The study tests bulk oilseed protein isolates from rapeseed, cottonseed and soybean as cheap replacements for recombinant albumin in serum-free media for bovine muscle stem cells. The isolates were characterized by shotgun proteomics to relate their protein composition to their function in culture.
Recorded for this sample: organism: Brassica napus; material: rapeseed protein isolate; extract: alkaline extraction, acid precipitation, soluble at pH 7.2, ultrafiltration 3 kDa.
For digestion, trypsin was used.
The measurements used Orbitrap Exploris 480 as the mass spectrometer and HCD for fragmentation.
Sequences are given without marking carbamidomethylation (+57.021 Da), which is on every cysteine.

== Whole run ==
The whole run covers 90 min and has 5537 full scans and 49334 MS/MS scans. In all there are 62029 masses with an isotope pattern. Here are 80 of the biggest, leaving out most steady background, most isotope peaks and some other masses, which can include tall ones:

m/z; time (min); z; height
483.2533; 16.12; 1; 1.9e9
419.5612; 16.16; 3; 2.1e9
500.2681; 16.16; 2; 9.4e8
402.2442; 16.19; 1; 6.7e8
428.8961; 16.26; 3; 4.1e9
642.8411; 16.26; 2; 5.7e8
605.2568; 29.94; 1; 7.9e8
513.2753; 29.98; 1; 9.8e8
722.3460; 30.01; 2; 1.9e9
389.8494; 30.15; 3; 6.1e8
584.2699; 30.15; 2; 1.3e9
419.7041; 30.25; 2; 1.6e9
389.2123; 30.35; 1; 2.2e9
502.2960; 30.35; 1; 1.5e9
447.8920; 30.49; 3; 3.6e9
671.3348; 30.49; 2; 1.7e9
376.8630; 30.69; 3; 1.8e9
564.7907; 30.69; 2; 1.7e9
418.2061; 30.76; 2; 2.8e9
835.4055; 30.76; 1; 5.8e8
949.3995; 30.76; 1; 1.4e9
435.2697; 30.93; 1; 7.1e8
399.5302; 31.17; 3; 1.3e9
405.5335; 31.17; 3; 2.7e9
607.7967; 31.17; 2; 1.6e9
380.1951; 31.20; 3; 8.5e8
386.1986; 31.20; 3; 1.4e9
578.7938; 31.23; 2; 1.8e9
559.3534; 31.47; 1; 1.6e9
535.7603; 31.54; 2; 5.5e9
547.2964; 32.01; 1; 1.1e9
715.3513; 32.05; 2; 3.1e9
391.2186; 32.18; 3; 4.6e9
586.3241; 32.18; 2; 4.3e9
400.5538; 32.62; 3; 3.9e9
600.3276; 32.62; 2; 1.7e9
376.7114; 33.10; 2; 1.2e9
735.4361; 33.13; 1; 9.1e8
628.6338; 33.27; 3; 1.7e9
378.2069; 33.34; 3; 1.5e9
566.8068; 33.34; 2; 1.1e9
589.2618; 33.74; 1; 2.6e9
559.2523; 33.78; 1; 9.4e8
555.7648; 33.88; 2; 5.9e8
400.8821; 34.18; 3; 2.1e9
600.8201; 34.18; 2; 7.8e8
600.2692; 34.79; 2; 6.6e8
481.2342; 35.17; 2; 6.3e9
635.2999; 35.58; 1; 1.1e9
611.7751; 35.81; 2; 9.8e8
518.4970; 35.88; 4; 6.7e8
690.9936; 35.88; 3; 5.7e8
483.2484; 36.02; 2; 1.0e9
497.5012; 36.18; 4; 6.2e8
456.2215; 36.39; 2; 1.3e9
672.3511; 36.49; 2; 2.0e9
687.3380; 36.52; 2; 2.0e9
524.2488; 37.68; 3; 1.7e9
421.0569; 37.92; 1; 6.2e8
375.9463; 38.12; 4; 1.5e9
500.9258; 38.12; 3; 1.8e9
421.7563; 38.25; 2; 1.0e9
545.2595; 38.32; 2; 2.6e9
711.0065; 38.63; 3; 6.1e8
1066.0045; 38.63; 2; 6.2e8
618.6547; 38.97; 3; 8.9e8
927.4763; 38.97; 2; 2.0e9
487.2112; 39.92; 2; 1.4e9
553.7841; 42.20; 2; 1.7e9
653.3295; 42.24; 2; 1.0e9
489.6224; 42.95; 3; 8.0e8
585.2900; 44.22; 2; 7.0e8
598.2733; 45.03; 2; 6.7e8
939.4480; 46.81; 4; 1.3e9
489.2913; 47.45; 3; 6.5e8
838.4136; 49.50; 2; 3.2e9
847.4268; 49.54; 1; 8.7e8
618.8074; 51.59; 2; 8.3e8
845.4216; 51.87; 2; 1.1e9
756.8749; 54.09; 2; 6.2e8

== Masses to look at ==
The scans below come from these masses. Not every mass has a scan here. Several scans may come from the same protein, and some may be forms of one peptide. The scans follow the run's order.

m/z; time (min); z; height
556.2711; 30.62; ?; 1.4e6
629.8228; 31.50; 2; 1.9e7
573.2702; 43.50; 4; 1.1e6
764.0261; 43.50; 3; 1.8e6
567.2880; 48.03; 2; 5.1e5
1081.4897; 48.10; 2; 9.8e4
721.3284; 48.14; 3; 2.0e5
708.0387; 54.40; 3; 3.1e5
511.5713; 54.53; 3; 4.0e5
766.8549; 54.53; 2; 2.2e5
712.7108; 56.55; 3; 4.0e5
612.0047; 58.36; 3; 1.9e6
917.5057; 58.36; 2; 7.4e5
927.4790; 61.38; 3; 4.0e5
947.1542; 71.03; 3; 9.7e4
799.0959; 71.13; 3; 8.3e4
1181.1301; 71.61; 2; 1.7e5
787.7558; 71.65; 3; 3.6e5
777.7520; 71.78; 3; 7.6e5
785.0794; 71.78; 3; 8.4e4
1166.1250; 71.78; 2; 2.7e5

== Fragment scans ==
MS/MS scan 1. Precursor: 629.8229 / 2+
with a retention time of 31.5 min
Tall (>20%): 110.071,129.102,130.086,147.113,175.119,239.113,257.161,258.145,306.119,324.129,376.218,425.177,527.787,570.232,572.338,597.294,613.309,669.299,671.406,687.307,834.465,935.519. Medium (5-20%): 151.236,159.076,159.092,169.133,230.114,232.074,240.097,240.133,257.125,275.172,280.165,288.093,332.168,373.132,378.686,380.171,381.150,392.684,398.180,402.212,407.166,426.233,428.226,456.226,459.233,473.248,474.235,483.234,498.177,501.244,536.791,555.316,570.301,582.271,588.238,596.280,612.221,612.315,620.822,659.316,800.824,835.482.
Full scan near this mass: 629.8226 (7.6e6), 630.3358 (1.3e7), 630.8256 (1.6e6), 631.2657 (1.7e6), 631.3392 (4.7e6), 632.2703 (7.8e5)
Peptide: GEHTYVPVTQK
Confidence in the match: 99%
Peak assignments: immonium H 110.071, y5 572.338, b6 687.307, y1-H2O 129.102, b3 324.129, y3 376.218, y7 834.465, y1 147.113, y8 935.519, y9-H2O^2 527.787, y2-NH3 258.145, b6-H2O 669.299, b3-H2O 306.119, b4 425.177, b5-H2O 570.232, int. HT 239.113, y2-H2O 257.161, y1-NH3 130.086, y6 671.406, y9^2 536.791, b5 588.238, y2 275.172, precursor-H2O^2 620.822, b7^2 392.684, int. HTYV 501.244, a2 159.076, int. PVTQ 426.233, int. TQ 230.114, y5-NH3 555.316, a6 659.316, b4-H2O 407.166

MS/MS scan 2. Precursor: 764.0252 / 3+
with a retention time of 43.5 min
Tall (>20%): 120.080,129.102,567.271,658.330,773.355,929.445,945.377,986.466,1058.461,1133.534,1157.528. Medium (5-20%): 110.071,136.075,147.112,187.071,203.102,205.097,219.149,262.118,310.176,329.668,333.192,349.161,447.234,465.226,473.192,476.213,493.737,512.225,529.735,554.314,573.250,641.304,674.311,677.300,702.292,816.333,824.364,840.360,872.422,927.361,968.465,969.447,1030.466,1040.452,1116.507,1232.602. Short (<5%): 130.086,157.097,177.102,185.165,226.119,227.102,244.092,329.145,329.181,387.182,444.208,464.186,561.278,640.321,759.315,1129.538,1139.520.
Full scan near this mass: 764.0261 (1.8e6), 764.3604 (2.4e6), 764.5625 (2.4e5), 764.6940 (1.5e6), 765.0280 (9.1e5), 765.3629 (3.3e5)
Peptide: KAEDEEGGELVFGGVDPNHYK
Confidence in the match: 99%
Peak assignments: b9 945.377, b10 1058.461, y5 658.330, immonium F 120.080, y9 986.466, y10 1133.534, b11 1157.528, y6 773.355, y10^2 567.271, y1-H2O 129.102, y8 929.445, immonium Y 136.075, y5^2 329.668, y9^2 493.737, y11 1232.602, y3 447.234, a10 1030.466, b8 816.333, b9^2 473.192, immonium H 110.071, y5-NH3 641.304, y9-NH3 969.447, b6 702.292, y2 310.176, int. FG 205.097, y1 147.112, int. FGG 262.118, y7 872.422, y8^2 465.226, int. EG 187.071, b9-H2O 927.361, b10-H2O 1040.452, y10-NH3 1116.507, b10^2 529.735, int. PNH 349.161, int. PNHY 512.225, b5 573.250, int. EGG 244.092, b4 444.208, a11 1129.538, b7 759.315, b11-H2O 1139.520, y6^2 387.182, y4 561.278, b3 329.181, int. GV 157.097, y1-NH3 130.086, b9-H2O^2 464.186, int. GGVD 329.145, int. FG-CO 177.102

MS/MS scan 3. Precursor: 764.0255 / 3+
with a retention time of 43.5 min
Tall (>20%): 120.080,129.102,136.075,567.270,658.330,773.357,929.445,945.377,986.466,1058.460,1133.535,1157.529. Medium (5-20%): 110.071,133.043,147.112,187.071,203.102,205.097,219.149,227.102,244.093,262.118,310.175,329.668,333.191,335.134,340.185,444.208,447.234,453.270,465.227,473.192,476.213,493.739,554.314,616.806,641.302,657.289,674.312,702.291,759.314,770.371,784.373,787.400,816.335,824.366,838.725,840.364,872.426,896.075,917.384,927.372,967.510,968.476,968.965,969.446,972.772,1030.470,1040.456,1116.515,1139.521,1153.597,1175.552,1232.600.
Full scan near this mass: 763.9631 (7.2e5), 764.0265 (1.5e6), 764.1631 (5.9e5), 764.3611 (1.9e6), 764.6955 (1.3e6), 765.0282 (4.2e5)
The same precursor as scan 2 and at about the same time. The peaks in common include scan 2's y7, y8, y8^2, y9, y9^2, y10, y10^2 and y11.
Peptide: KAEDEEGGELVFGGVDPNHYK
Confidence in the match: 99%
Peak assignments: b9 945.377, b10 1058.460, immonium F 120.080, y5 658.330, y9 986.466, y10 1133.535, b11 1157.529, immonium Y 136.075, y10^2 567.270, y1-H2O 129.102, y6 773.357, y8 929.445, y11 1232.600, y5-NH3 641.302, immonium H 110.071, b8 816.335, y3 447.234, y5^2 329.668, a10 1030.470, b6 702.291, y2 310.175, int. FGG 262.118, b9^2 473.192, y9^2 493.739, b10-H2O 1040.456, y1 147.112, int. FG 205.097, y8^2 465.227, b11-H2O 1139.521, int. EG 187.071, y7 872.426, y9-NH3 969.446, a9 917.384, b4 444.208, b9-H2O 927.372, y10-NH3 1116.515, y11^2 616.806, int. EGG 244.093, b7 759.314

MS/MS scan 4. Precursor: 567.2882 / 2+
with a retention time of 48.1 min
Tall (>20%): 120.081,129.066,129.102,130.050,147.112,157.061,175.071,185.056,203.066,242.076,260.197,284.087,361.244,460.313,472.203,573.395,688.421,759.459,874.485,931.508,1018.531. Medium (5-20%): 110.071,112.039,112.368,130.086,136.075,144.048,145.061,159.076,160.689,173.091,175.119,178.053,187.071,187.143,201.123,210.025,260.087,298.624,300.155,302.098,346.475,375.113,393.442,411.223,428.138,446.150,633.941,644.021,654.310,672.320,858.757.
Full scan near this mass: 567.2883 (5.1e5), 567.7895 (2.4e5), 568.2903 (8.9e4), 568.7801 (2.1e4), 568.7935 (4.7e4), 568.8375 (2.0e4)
Peptide: DSGDADIVTLK
Confidence in the match: 99%
Peak assignments: a2 175.071, y9 931.508, y3 361.244, y7 759.459, y1 147.112, y6 688.421, b2 203.066, b3-H2O 242.076, y5 573.395, y1-H2O 129.102, y8 874.485, y4 460.313, y2 260.197, b2-H2O 185.056, y10 1018.531, y1-NH3 130.086, b3 260.087, b4 375.113, int. VT 201.123, int. SG 145.061, int. ADI 300.155, int. DA 187.071, b5 446.150, b5-H2O 428.138, int. DA-CO 159.076, int. DAD 302.098

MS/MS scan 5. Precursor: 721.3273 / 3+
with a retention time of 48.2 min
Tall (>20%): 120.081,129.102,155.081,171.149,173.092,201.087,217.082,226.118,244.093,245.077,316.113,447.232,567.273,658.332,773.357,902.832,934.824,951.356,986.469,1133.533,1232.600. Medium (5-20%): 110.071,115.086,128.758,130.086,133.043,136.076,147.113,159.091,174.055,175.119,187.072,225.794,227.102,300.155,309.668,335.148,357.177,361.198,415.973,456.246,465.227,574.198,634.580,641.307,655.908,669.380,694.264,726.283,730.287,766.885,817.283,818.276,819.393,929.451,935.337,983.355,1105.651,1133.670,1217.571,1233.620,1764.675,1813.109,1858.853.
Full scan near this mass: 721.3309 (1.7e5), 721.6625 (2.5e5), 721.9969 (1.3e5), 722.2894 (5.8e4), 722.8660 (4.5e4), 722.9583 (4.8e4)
Relative to scan 2, this peptide measures about 128.09 Da lighter. Recurring here: scan 2's y5, y6, y8, y8^2, y9, y10, y10^2 and y11. Moved by the same mass: that scan's b3 to 201.087 (b2 here), b4 to 316.113 (b3 here), b6 to 574.198 (b5 here), b9 to 817.283 (b8 here).
Peptide: AEDEEGGELVFGGVDPNHYK
Confidence in the match: 99%
Peak assignments: a2 173.092, y10 1133.533, y5 658.332, immonium F 120.081, y9 986.469, b2 201.087, b3 316.113, int. ED 245.077, y6 773.357, y11 1232.600, y1-H2O 129.102, int. EGG 244.093, y3 447.232, int. ED-CO 217.082, y10^2 567.273, immonium H 110.071, y8 929.451, immonium Y 136.076, y1 147.113, int. EG 187.072, b5 574.198, b8 817.283, y5-NH3 641.307, y1-NH3 130.086, int. GGEL 357.177, int. GEL 300.155, y8^2 465.227

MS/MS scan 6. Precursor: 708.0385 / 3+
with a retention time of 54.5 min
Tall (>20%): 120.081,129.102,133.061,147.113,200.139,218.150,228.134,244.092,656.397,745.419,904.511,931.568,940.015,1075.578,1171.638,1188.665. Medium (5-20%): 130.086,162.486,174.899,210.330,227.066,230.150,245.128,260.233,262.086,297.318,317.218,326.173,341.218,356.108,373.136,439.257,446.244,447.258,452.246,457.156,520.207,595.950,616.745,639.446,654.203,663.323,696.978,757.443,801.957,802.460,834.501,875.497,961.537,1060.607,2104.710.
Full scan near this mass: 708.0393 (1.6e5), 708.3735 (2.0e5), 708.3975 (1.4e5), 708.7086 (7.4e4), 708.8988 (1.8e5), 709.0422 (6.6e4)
Peptide: DQEFIEATKEPGLTFVVAK
Confidence in the match: 99%
Peak assignments: y2-H2O 200.139, b2 244.092, y9 931.568, y1-H2O 129.102, immonium F 120.081, y1 147.113, y17^2 940.015, y14^2 745.419, y2 218.150, y16^2 875.497, y15^2 isotope 802.460, b3 373.136, b4 520.207, b3-NH3 356.108, y3 317.218, y15^2 801.957, y10 1060.607, y1-NH3 130.086, y8 834.501, b2-NH3 227.066, int. TFVV 447.258

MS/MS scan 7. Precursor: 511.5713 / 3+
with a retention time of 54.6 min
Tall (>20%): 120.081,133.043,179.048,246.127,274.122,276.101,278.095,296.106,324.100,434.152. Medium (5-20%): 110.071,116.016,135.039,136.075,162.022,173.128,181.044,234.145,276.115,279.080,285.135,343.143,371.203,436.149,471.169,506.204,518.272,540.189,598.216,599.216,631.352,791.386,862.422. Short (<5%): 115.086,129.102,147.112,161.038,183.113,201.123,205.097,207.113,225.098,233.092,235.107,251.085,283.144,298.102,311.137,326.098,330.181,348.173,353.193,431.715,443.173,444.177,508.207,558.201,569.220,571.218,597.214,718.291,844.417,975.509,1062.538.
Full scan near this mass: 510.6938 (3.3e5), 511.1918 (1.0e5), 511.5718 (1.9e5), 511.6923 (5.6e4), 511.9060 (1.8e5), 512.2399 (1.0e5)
Peptide: CYFSIACLFHSK
Confidence in the match: 99%
Peak assignments: immonium F 120.081, a1 133.043, a2 296.106, b2 324.100, int. CL-CO 246.127, int. CL 274.122, b3 471.169, y7 862.422, immonium Y 136.075, y3 371.203, y6 791.386, b4-H2O 540.189, y4 518.272, y5 631.352, int. SI-CO 173.128, immonium H 110.071, int. FH 285.135, y2 234.145, b4 558.201, y3-H2O 353.193, int. FS-CO 207.113, int. YF-CO 283.144, int. FS 235.107, int. HS 225.098, y7-H2O 844.417, y8 975.509, y7^2 431.715, int. SI 201.123, int. SI-H2O 183.113, y9 1062.538, y1-H2O 129.102, y1 147.112, int. YF 311.137, a3 443.173

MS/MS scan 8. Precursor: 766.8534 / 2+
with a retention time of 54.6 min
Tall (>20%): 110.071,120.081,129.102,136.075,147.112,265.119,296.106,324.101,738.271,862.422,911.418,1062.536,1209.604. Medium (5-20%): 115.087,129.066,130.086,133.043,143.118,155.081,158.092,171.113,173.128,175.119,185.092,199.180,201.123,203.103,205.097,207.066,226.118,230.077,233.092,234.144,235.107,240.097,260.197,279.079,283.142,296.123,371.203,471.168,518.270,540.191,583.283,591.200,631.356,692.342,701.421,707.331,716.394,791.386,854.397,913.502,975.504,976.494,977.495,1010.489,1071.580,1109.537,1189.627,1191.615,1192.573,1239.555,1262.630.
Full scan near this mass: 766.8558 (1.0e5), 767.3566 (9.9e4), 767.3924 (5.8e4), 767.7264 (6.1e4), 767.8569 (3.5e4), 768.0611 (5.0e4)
Same neutral mass as scan 7, in a different charge state and at about the same time. The peaks in common include scan 7's y2, y3, y4, y5, y6, y7, y8 and y9.
Peptide: CYFSIACLFHSK
Confidence in the match: 99%
Peak assignments: a2 296.106, y10 1209.604, immonium F 120.081, b2 324.101, y9 1062.536, y7 862.422, immonium Y 136.075, immonium H 110.071, y1 147.112, y1-H2O 129.102, b3 471.168, y3 371.203, b4-H2O 540.191, y4 518.270, a1 133.043, y8 975.504, y6 791.386, y1-NH3 130.086, y5 631.356, y2 234.144, y10-NH3 1192.573, int. FS 235.107, int. SI 201.123, int. SI-CO 173.128

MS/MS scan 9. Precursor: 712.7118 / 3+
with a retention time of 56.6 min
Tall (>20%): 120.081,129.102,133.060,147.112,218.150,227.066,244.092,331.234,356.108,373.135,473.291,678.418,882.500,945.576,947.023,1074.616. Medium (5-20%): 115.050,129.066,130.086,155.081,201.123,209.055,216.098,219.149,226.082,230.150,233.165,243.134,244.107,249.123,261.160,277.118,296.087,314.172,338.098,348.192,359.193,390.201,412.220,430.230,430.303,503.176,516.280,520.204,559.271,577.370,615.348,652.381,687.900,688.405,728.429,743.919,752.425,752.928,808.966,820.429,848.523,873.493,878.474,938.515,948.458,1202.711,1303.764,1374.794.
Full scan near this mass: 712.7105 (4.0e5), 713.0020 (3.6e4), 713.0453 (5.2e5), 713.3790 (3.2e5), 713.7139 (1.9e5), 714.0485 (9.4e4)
Peptide: DQEFIEATKEPGITFVLAK
Confidence in the match: 99%
Peak assignments: y9 945.576, b2 244.092, b3 373.135, y1-H2O 129.102, immonium F 120.081, b2-NH3 227.066, b3-NH3 356.108, y2 218.150, y10 1074.616, y17^2 947.023, y6 678.418, y16^2 882.500, y1 147.112, y9^2 473.291, y3 331.234, b2-H2O 226.082, y15^2 808.966, int. TK 230.150, y14^2 isotope 752.928, y14^2 752.425, int. EF 277.118, y8 848.523, y17-NH3^2 938.515, int. IE 243.134, b4 520.204, a2 216.098, int. TF 249.123, y11 1202.711, y13^2 isotope 688.405, int. FI-CO 233.165, y5 577.370, int. EATK 430.230, int. EFI 390.201, int. TFV 348.192, y13 1374.794, int. PGITF 516.280, int. KEPG 412.220, b4-NH3 503.176, int. FI 261.160, y4 430.303, y1-NH3 130.086, int. TKE 359.193, int. PGITFV 615.348, y12 1303.764, y2-NH3 201.123, y16-H2O^2 873.493, int. PG 155.081, y13^2 687.900, int. IEA 314.172, y12^2 652.381

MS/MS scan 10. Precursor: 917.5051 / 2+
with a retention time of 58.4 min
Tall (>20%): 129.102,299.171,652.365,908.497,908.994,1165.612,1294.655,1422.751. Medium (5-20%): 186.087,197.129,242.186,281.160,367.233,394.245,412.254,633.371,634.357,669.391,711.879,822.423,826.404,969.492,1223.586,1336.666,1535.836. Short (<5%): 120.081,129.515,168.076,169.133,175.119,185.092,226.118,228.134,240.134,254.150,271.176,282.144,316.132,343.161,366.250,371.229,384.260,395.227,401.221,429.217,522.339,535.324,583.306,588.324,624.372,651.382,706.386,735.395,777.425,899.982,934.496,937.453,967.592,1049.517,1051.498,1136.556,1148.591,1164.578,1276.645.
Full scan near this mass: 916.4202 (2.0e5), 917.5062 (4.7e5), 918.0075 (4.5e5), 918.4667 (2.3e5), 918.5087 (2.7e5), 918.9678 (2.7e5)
Peptide: QGLIKEPVFSFWLNR
Confidence in the match: 99%
Peak assignments: y9 1165.612, y10 1294.655, b3 299.171, precursor-NH3^2 908.994, y11 1422.751, precursor-H2O^2 908.497, b6-NH3 652.365, b2 186.087, y7 969.492, y12 1535.836, b6 669.391, y6 822.423, b4-H2O 394.245, int. IK 242.186, b3-H2O 281.160, y11^2 711.879, b4 412.254, int. PV 197.129, y1 175.119, b2-H2O 168.076, b6-H2O 651.382, immonium F 120.081, a3 271.176, y10-H2O 1276.645, a4 384.260, y9^2 583.306, y4 588.324, b3-NH3 282.144, y9-NH3 1148.591, y5 735.395, b5-H2O 522.339, int. IKE 371.229, int. LN 228.134, int. PV-CO 169.133, b4-NH3 395.227
Likely also present: IAPSMLSSDFANLAAEAK (2+), giving y9 934.496, y10 1049.517, y11 1136.556, y12 1223.586, y13 1336.666

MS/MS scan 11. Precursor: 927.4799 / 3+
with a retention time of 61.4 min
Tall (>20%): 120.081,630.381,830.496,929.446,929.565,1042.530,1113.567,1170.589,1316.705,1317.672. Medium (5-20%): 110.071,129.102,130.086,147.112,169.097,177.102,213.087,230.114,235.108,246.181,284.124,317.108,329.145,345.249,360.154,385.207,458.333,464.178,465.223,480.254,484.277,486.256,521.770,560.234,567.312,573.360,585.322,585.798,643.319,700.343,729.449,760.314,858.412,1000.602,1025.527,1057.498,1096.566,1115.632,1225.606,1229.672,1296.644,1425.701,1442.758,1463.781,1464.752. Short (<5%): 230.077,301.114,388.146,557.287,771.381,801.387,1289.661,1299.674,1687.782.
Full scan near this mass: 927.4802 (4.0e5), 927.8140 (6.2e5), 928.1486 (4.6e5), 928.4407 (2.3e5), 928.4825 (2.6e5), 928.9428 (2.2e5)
Peptide: SAAIHYGTGAIAGFFSNDAVTVGDLVVK
Confidence in the match: 99%
Peak assignments: immonium F 120.081, y8 830.496, b10 929.446, y6 630.381, b13 1170.589, b11 1042.530, y13 1316.705, b12 1113.567, y9 929.565, y7 729.449, y10 1000.602, y1 147.112, y11 1115.632, y2 246.181, y12 1229.672, b6 643.319, y14 1463.781, b5 480.254, y3 345.249, y4 458.333, b7 700.343, b10^2 465.223, b9 858.412, int. FSND 464.178, y1-NH3 130.086, immonium H 110.071, b3 230.114, b13^2 585.798, int. VGDL 385.207, int. SND 317.108, b11^2 521.770, y1-H2O 129.102, int. FS 235.108, y5 573.360, int. SNDA 388.146, int. ND 230.077, int. NDA 301.114, b12^2 557.287, b8 801.387, y13-NH3 1299.674
Likely also present: APDFEAEAVFDQEFIK (2+), giving b2 169.097, b3 284.124, b5 560.234, b7 760.314, y8 1025.527, y9 1096.566, y10 1225.606, y11 1296.644, y14 1687.782

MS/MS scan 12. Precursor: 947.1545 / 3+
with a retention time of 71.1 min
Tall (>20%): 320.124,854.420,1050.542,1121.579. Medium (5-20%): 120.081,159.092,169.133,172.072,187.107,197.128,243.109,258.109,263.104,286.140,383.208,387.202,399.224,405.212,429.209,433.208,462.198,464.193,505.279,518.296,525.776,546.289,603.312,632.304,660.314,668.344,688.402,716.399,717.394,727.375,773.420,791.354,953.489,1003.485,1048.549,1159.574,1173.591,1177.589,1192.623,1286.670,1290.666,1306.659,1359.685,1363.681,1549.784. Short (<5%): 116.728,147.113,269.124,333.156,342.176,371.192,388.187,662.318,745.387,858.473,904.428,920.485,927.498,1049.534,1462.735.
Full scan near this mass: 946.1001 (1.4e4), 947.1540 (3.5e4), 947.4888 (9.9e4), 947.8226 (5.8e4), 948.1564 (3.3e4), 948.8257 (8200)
Peptide: FDGILGLGFQEISVGNAAPVWYNMLK
Confidence in the match: 99%
Peak assignments: y8 1050.542, y6 854.420, y9 1121.579, b3 320.124, y12 1363.681, a4 405.212, y8^2 525.776, b4 433.208, b11 1177.589, int. PV-CO 169.133, y5 668.344, y4 505.279, b7 716.399, immonium F 120.081, int. GNA 243.109, int. PV 197.128, int. GN 172.072, y10 1192.623, y7 953.489, b2 263.104, int. PVWYN 660.314, int. QE 258.109, a7 688.402, a5 518.296, b12 1290.666, int. PVWYNM 791.354, b13-H2O 1359.685, int. DGI 286.140, int. WYN 464.193, b10 1048.549, b11-H2O 1159.574, b8 773.420, b6 603.312, y14 1549.784, int. GFQE 462.198, int. PVW 383.208, int. DGIL 399.224, y11 1306.659, b5 546.289, int. SV 187.107, immonium W 159.092, int. QEI 371.192, y1 147.113, y13 1462.735, b9 920.485, int. GFQ 333.156, int. VGNA 342.176

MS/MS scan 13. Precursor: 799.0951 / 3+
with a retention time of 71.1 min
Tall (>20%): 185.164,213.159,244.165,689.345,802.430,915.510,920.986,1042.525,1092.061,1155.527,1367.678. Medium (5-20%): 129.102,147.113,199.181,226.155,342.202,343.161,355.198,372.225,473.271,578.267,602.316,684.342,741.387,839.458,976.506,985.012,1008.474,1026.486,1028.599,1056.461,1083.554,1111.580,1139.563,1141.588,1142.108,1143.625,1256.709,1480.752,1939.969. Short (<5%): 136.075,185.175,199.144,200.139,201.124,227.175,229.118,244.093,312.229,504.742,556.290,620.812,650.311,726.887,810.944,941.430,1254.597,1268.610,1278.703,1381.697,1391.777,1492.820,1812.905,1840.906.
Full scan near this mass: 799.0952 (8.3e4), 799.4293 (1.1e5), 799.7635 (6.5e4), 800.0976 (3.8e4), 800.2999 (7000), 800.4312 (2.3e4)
Peptide: unknown

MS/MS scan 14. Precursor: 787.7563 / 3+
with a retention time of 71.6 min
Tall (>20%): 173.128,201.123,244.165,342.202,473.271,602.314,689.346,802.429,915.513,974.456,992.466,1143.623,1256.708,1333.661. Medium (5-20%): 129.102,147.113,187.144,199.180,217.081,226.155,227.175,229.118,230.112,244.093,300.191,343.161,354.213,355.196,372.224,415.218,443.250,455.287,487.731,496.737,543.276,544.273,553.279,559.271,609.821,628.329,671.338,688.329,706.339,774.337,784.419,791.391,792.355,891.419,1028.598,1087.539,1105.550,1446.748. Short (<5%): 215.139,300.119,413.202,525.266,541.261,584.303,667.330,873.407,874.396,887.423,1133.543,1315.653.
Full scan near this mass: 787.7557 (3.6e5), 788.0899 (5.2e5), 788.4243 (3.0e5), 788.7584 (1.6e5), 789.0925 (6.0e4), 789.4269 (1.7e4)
Peptide: TVVDQYGQTILDLLLSETQPK
Confidence in the match: 99%
Peak assignments: y7 802.429, y6 689.346, y2 244.165, b2 201.123, a2 173.128, y8 915.513, b12 1333.661, y10 1143.623, b9-H2O 974.456, y5 602.314, b9 992.466, y4 473.271, y11 1256.708, int. ILD 342.202, y3-NH3 355.196, b6 706.339, b8 891.419, int. LD 229.118, b10-H2O 1087.539, y2-H2O 226.155, y3 372.224, b10 1105.550, y3-H2O 354.213, y9 1028.598, int. IL-CO 199.180, int. VDQ 343.161, b3 300.191, y1 147.113, b5 543.276, int. TILD 443.250, y1-H2O 129.102, int. IL 227.175, int. QT 230.112, int. TI-CO 187.144, int. SE 217.081, b6-H2O 688.329, int. DQ 244.093, b4 415.218, y7-H2O 784.419, y6-H2O 671.338, int. ILDL 455.287, b13 1446.748, int. TI 215.139, b12-H2O 1315.653, b5-H2O 525.266, b8-H2O 873.407, b8-NH3 874.396, y5-H2O 584.303

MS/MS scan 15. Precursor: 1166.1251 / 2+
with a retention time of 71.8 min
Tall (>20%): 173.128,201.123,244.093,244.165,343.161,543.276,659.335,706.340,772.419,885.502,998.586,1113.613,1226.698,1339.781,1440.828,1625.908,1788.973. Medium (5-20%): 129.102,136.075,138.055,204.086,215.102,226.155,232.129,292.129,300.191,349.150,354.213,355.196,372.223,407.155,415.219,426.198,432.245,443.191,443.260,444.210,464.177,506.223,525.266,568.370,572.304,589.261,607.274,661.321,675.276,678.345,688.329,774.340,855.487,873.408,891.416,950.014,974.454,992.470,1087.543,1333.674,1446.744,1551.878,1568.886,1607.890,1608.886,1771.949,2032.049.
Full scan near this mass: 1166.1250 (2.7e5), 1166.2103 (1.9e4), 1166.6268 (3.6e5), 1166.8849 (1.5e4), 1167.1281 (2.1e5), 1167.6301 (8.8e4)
Peptide: TVVDQYGQTILDLLLSEAQPK
Confidence in the match: 99%
Peak assignments: y15 1625.908, y11 1226.698, b2 201.123, y2 244.165, y13 1440.828, y6 659.335, y10 1113.613, y12 1339.781, a2 173.128, y16 1788.973, y7 772.419, int. VDQ 343.161, y8 885.502, y9 998.586, b6 706.340, b5 543.276, int. DQ 244.093, y14 1568.886, y4 443.260, y5 572.304, b3 300.191, b4 415.219, b9-H2O 974.454, b5-H2O 525.266, b6-H2O 688.329, y3-NH3 355.196, int. EAQP 426.198, y3 372.223, y15-NH3 1608.886, int. DQY 407.155, y3-H2O 354.213, b8 891.416, int. VD 215.102, b8-H2O 873.408, b9 992.470, b10-H2O 1087.543, y18 2032.049, y1-H2O 129.102, int. QYG 349.150, y2-H2O 226.155, a6 678.345, int. VDQY 506.223, immonium Y 136.075, y15-H2O 1607.890, y17-H2O^2 950.014, int. QY 292.129, y16-NH3 1771.949, b13 1446.744, int. DQYG 464.177

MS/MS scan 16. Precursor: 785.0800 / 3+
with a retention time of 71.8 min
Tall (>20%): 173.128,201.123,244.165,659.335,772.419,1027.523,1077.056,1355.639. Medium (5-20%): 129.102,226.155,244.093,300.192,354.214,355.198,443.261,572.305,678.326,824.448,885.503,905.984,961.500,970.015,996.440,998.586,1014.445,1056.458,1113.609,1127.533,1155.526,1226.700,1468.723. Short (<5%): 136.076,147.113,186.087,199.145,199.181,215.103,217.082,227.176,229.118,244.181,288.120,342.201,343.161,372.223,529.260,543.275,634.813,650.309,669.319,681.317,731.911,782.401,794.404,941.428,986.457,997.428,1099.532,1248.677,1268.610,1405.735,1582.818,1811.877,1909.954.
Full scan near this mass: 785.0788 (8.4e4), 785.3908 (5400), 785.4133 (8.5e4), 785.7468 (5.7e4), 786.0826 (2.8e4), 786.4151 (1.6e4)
Peptide: unassigned

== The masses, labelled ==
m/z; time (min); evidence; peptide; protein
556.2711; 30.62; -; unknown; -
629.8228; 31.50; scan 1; GEHTYVPVTQK; hypothetical protein (A0A078HBF3)
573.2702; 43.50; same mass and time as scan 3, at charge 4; KAEDEEGGELVFGGVDPNHYK; hypothetical protein (A0A078HBF3)
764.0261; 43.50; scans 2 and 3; KAEDEEGGELVFGGVDPNHYK; hypothetical protein (A0A078HBF3)
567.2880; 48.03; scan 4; DSGDADIVTLK; hypothetical protein (A0A078HBF3)
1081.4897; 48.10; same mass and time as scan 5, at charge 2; AEDEEGGELVFGGVDPNHYK; hypothetical protein (A0A078HBF3)
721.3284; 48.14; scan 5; AEDEEGGELVFGGVDPNHYK; hypothetical protein (A0A078HBF3)
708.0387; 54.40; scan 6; DQEFIEATKEPGLTFVVAK; a variant or close relative of hypothetical protein (A0A078HBF3)
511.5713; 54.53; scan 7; CYFSIACLFHSK; hypothetical protein (A0A078HBF3)
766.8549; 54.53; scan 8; CYFSIACLFHSK; hypothetical protein (A0A078HBF3)
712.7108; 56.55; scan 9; DQEFIEATKEPGITFVLAK; hypothetical protein (A0A078HBF3)
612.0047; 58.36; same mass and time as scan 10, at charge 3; QGLIKEPVFSFWLNR; hypothetical protein (A0A078HBF3)
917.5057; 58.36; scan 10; QGLIKEPVFSFWLNR; hypothetical protein (A0A078HBF3)
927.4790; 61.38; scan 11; SAAIHYGTGAIAGFFSNDAVTVGDLVVK; hypothetical protein (A0A078HBF3)
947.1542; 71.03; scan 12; FDGILGLGFQEISVGNAAPVWYNMLK; hypothetical protein (A0A078HBF3)
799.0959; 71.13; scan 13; unknown; -
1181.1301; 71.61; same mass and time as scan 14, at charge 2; TVVDQYGQTILDLLLSETQPK; a variant or close relative of hypothetical protein (A0A078HBF3)
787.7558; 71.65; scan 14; TVVDQYGQTILDLLLSETQPK; a variant or close relative of hypothetical protein (A0A078HBF3)
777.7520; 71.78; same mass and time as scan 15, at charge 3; TVVDQYGQTILDLLLSEAQPK; hypothetical protein (A0A078HBF3)
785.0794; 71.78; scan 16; unknown; -
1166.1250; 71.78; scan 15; TVVDQYGQTILDLLLSEAQPK; hypothetical protein (A0A078HBF3)

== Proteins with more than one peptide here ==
- Scans 1, 2, 3, 4, 5, 6, 7, 8, 9, 10, 11, 12, 14 and 15: 12 peptides of hypothetical protein (BnaA09g47450D, A0A078HBF3) or of its close relatives.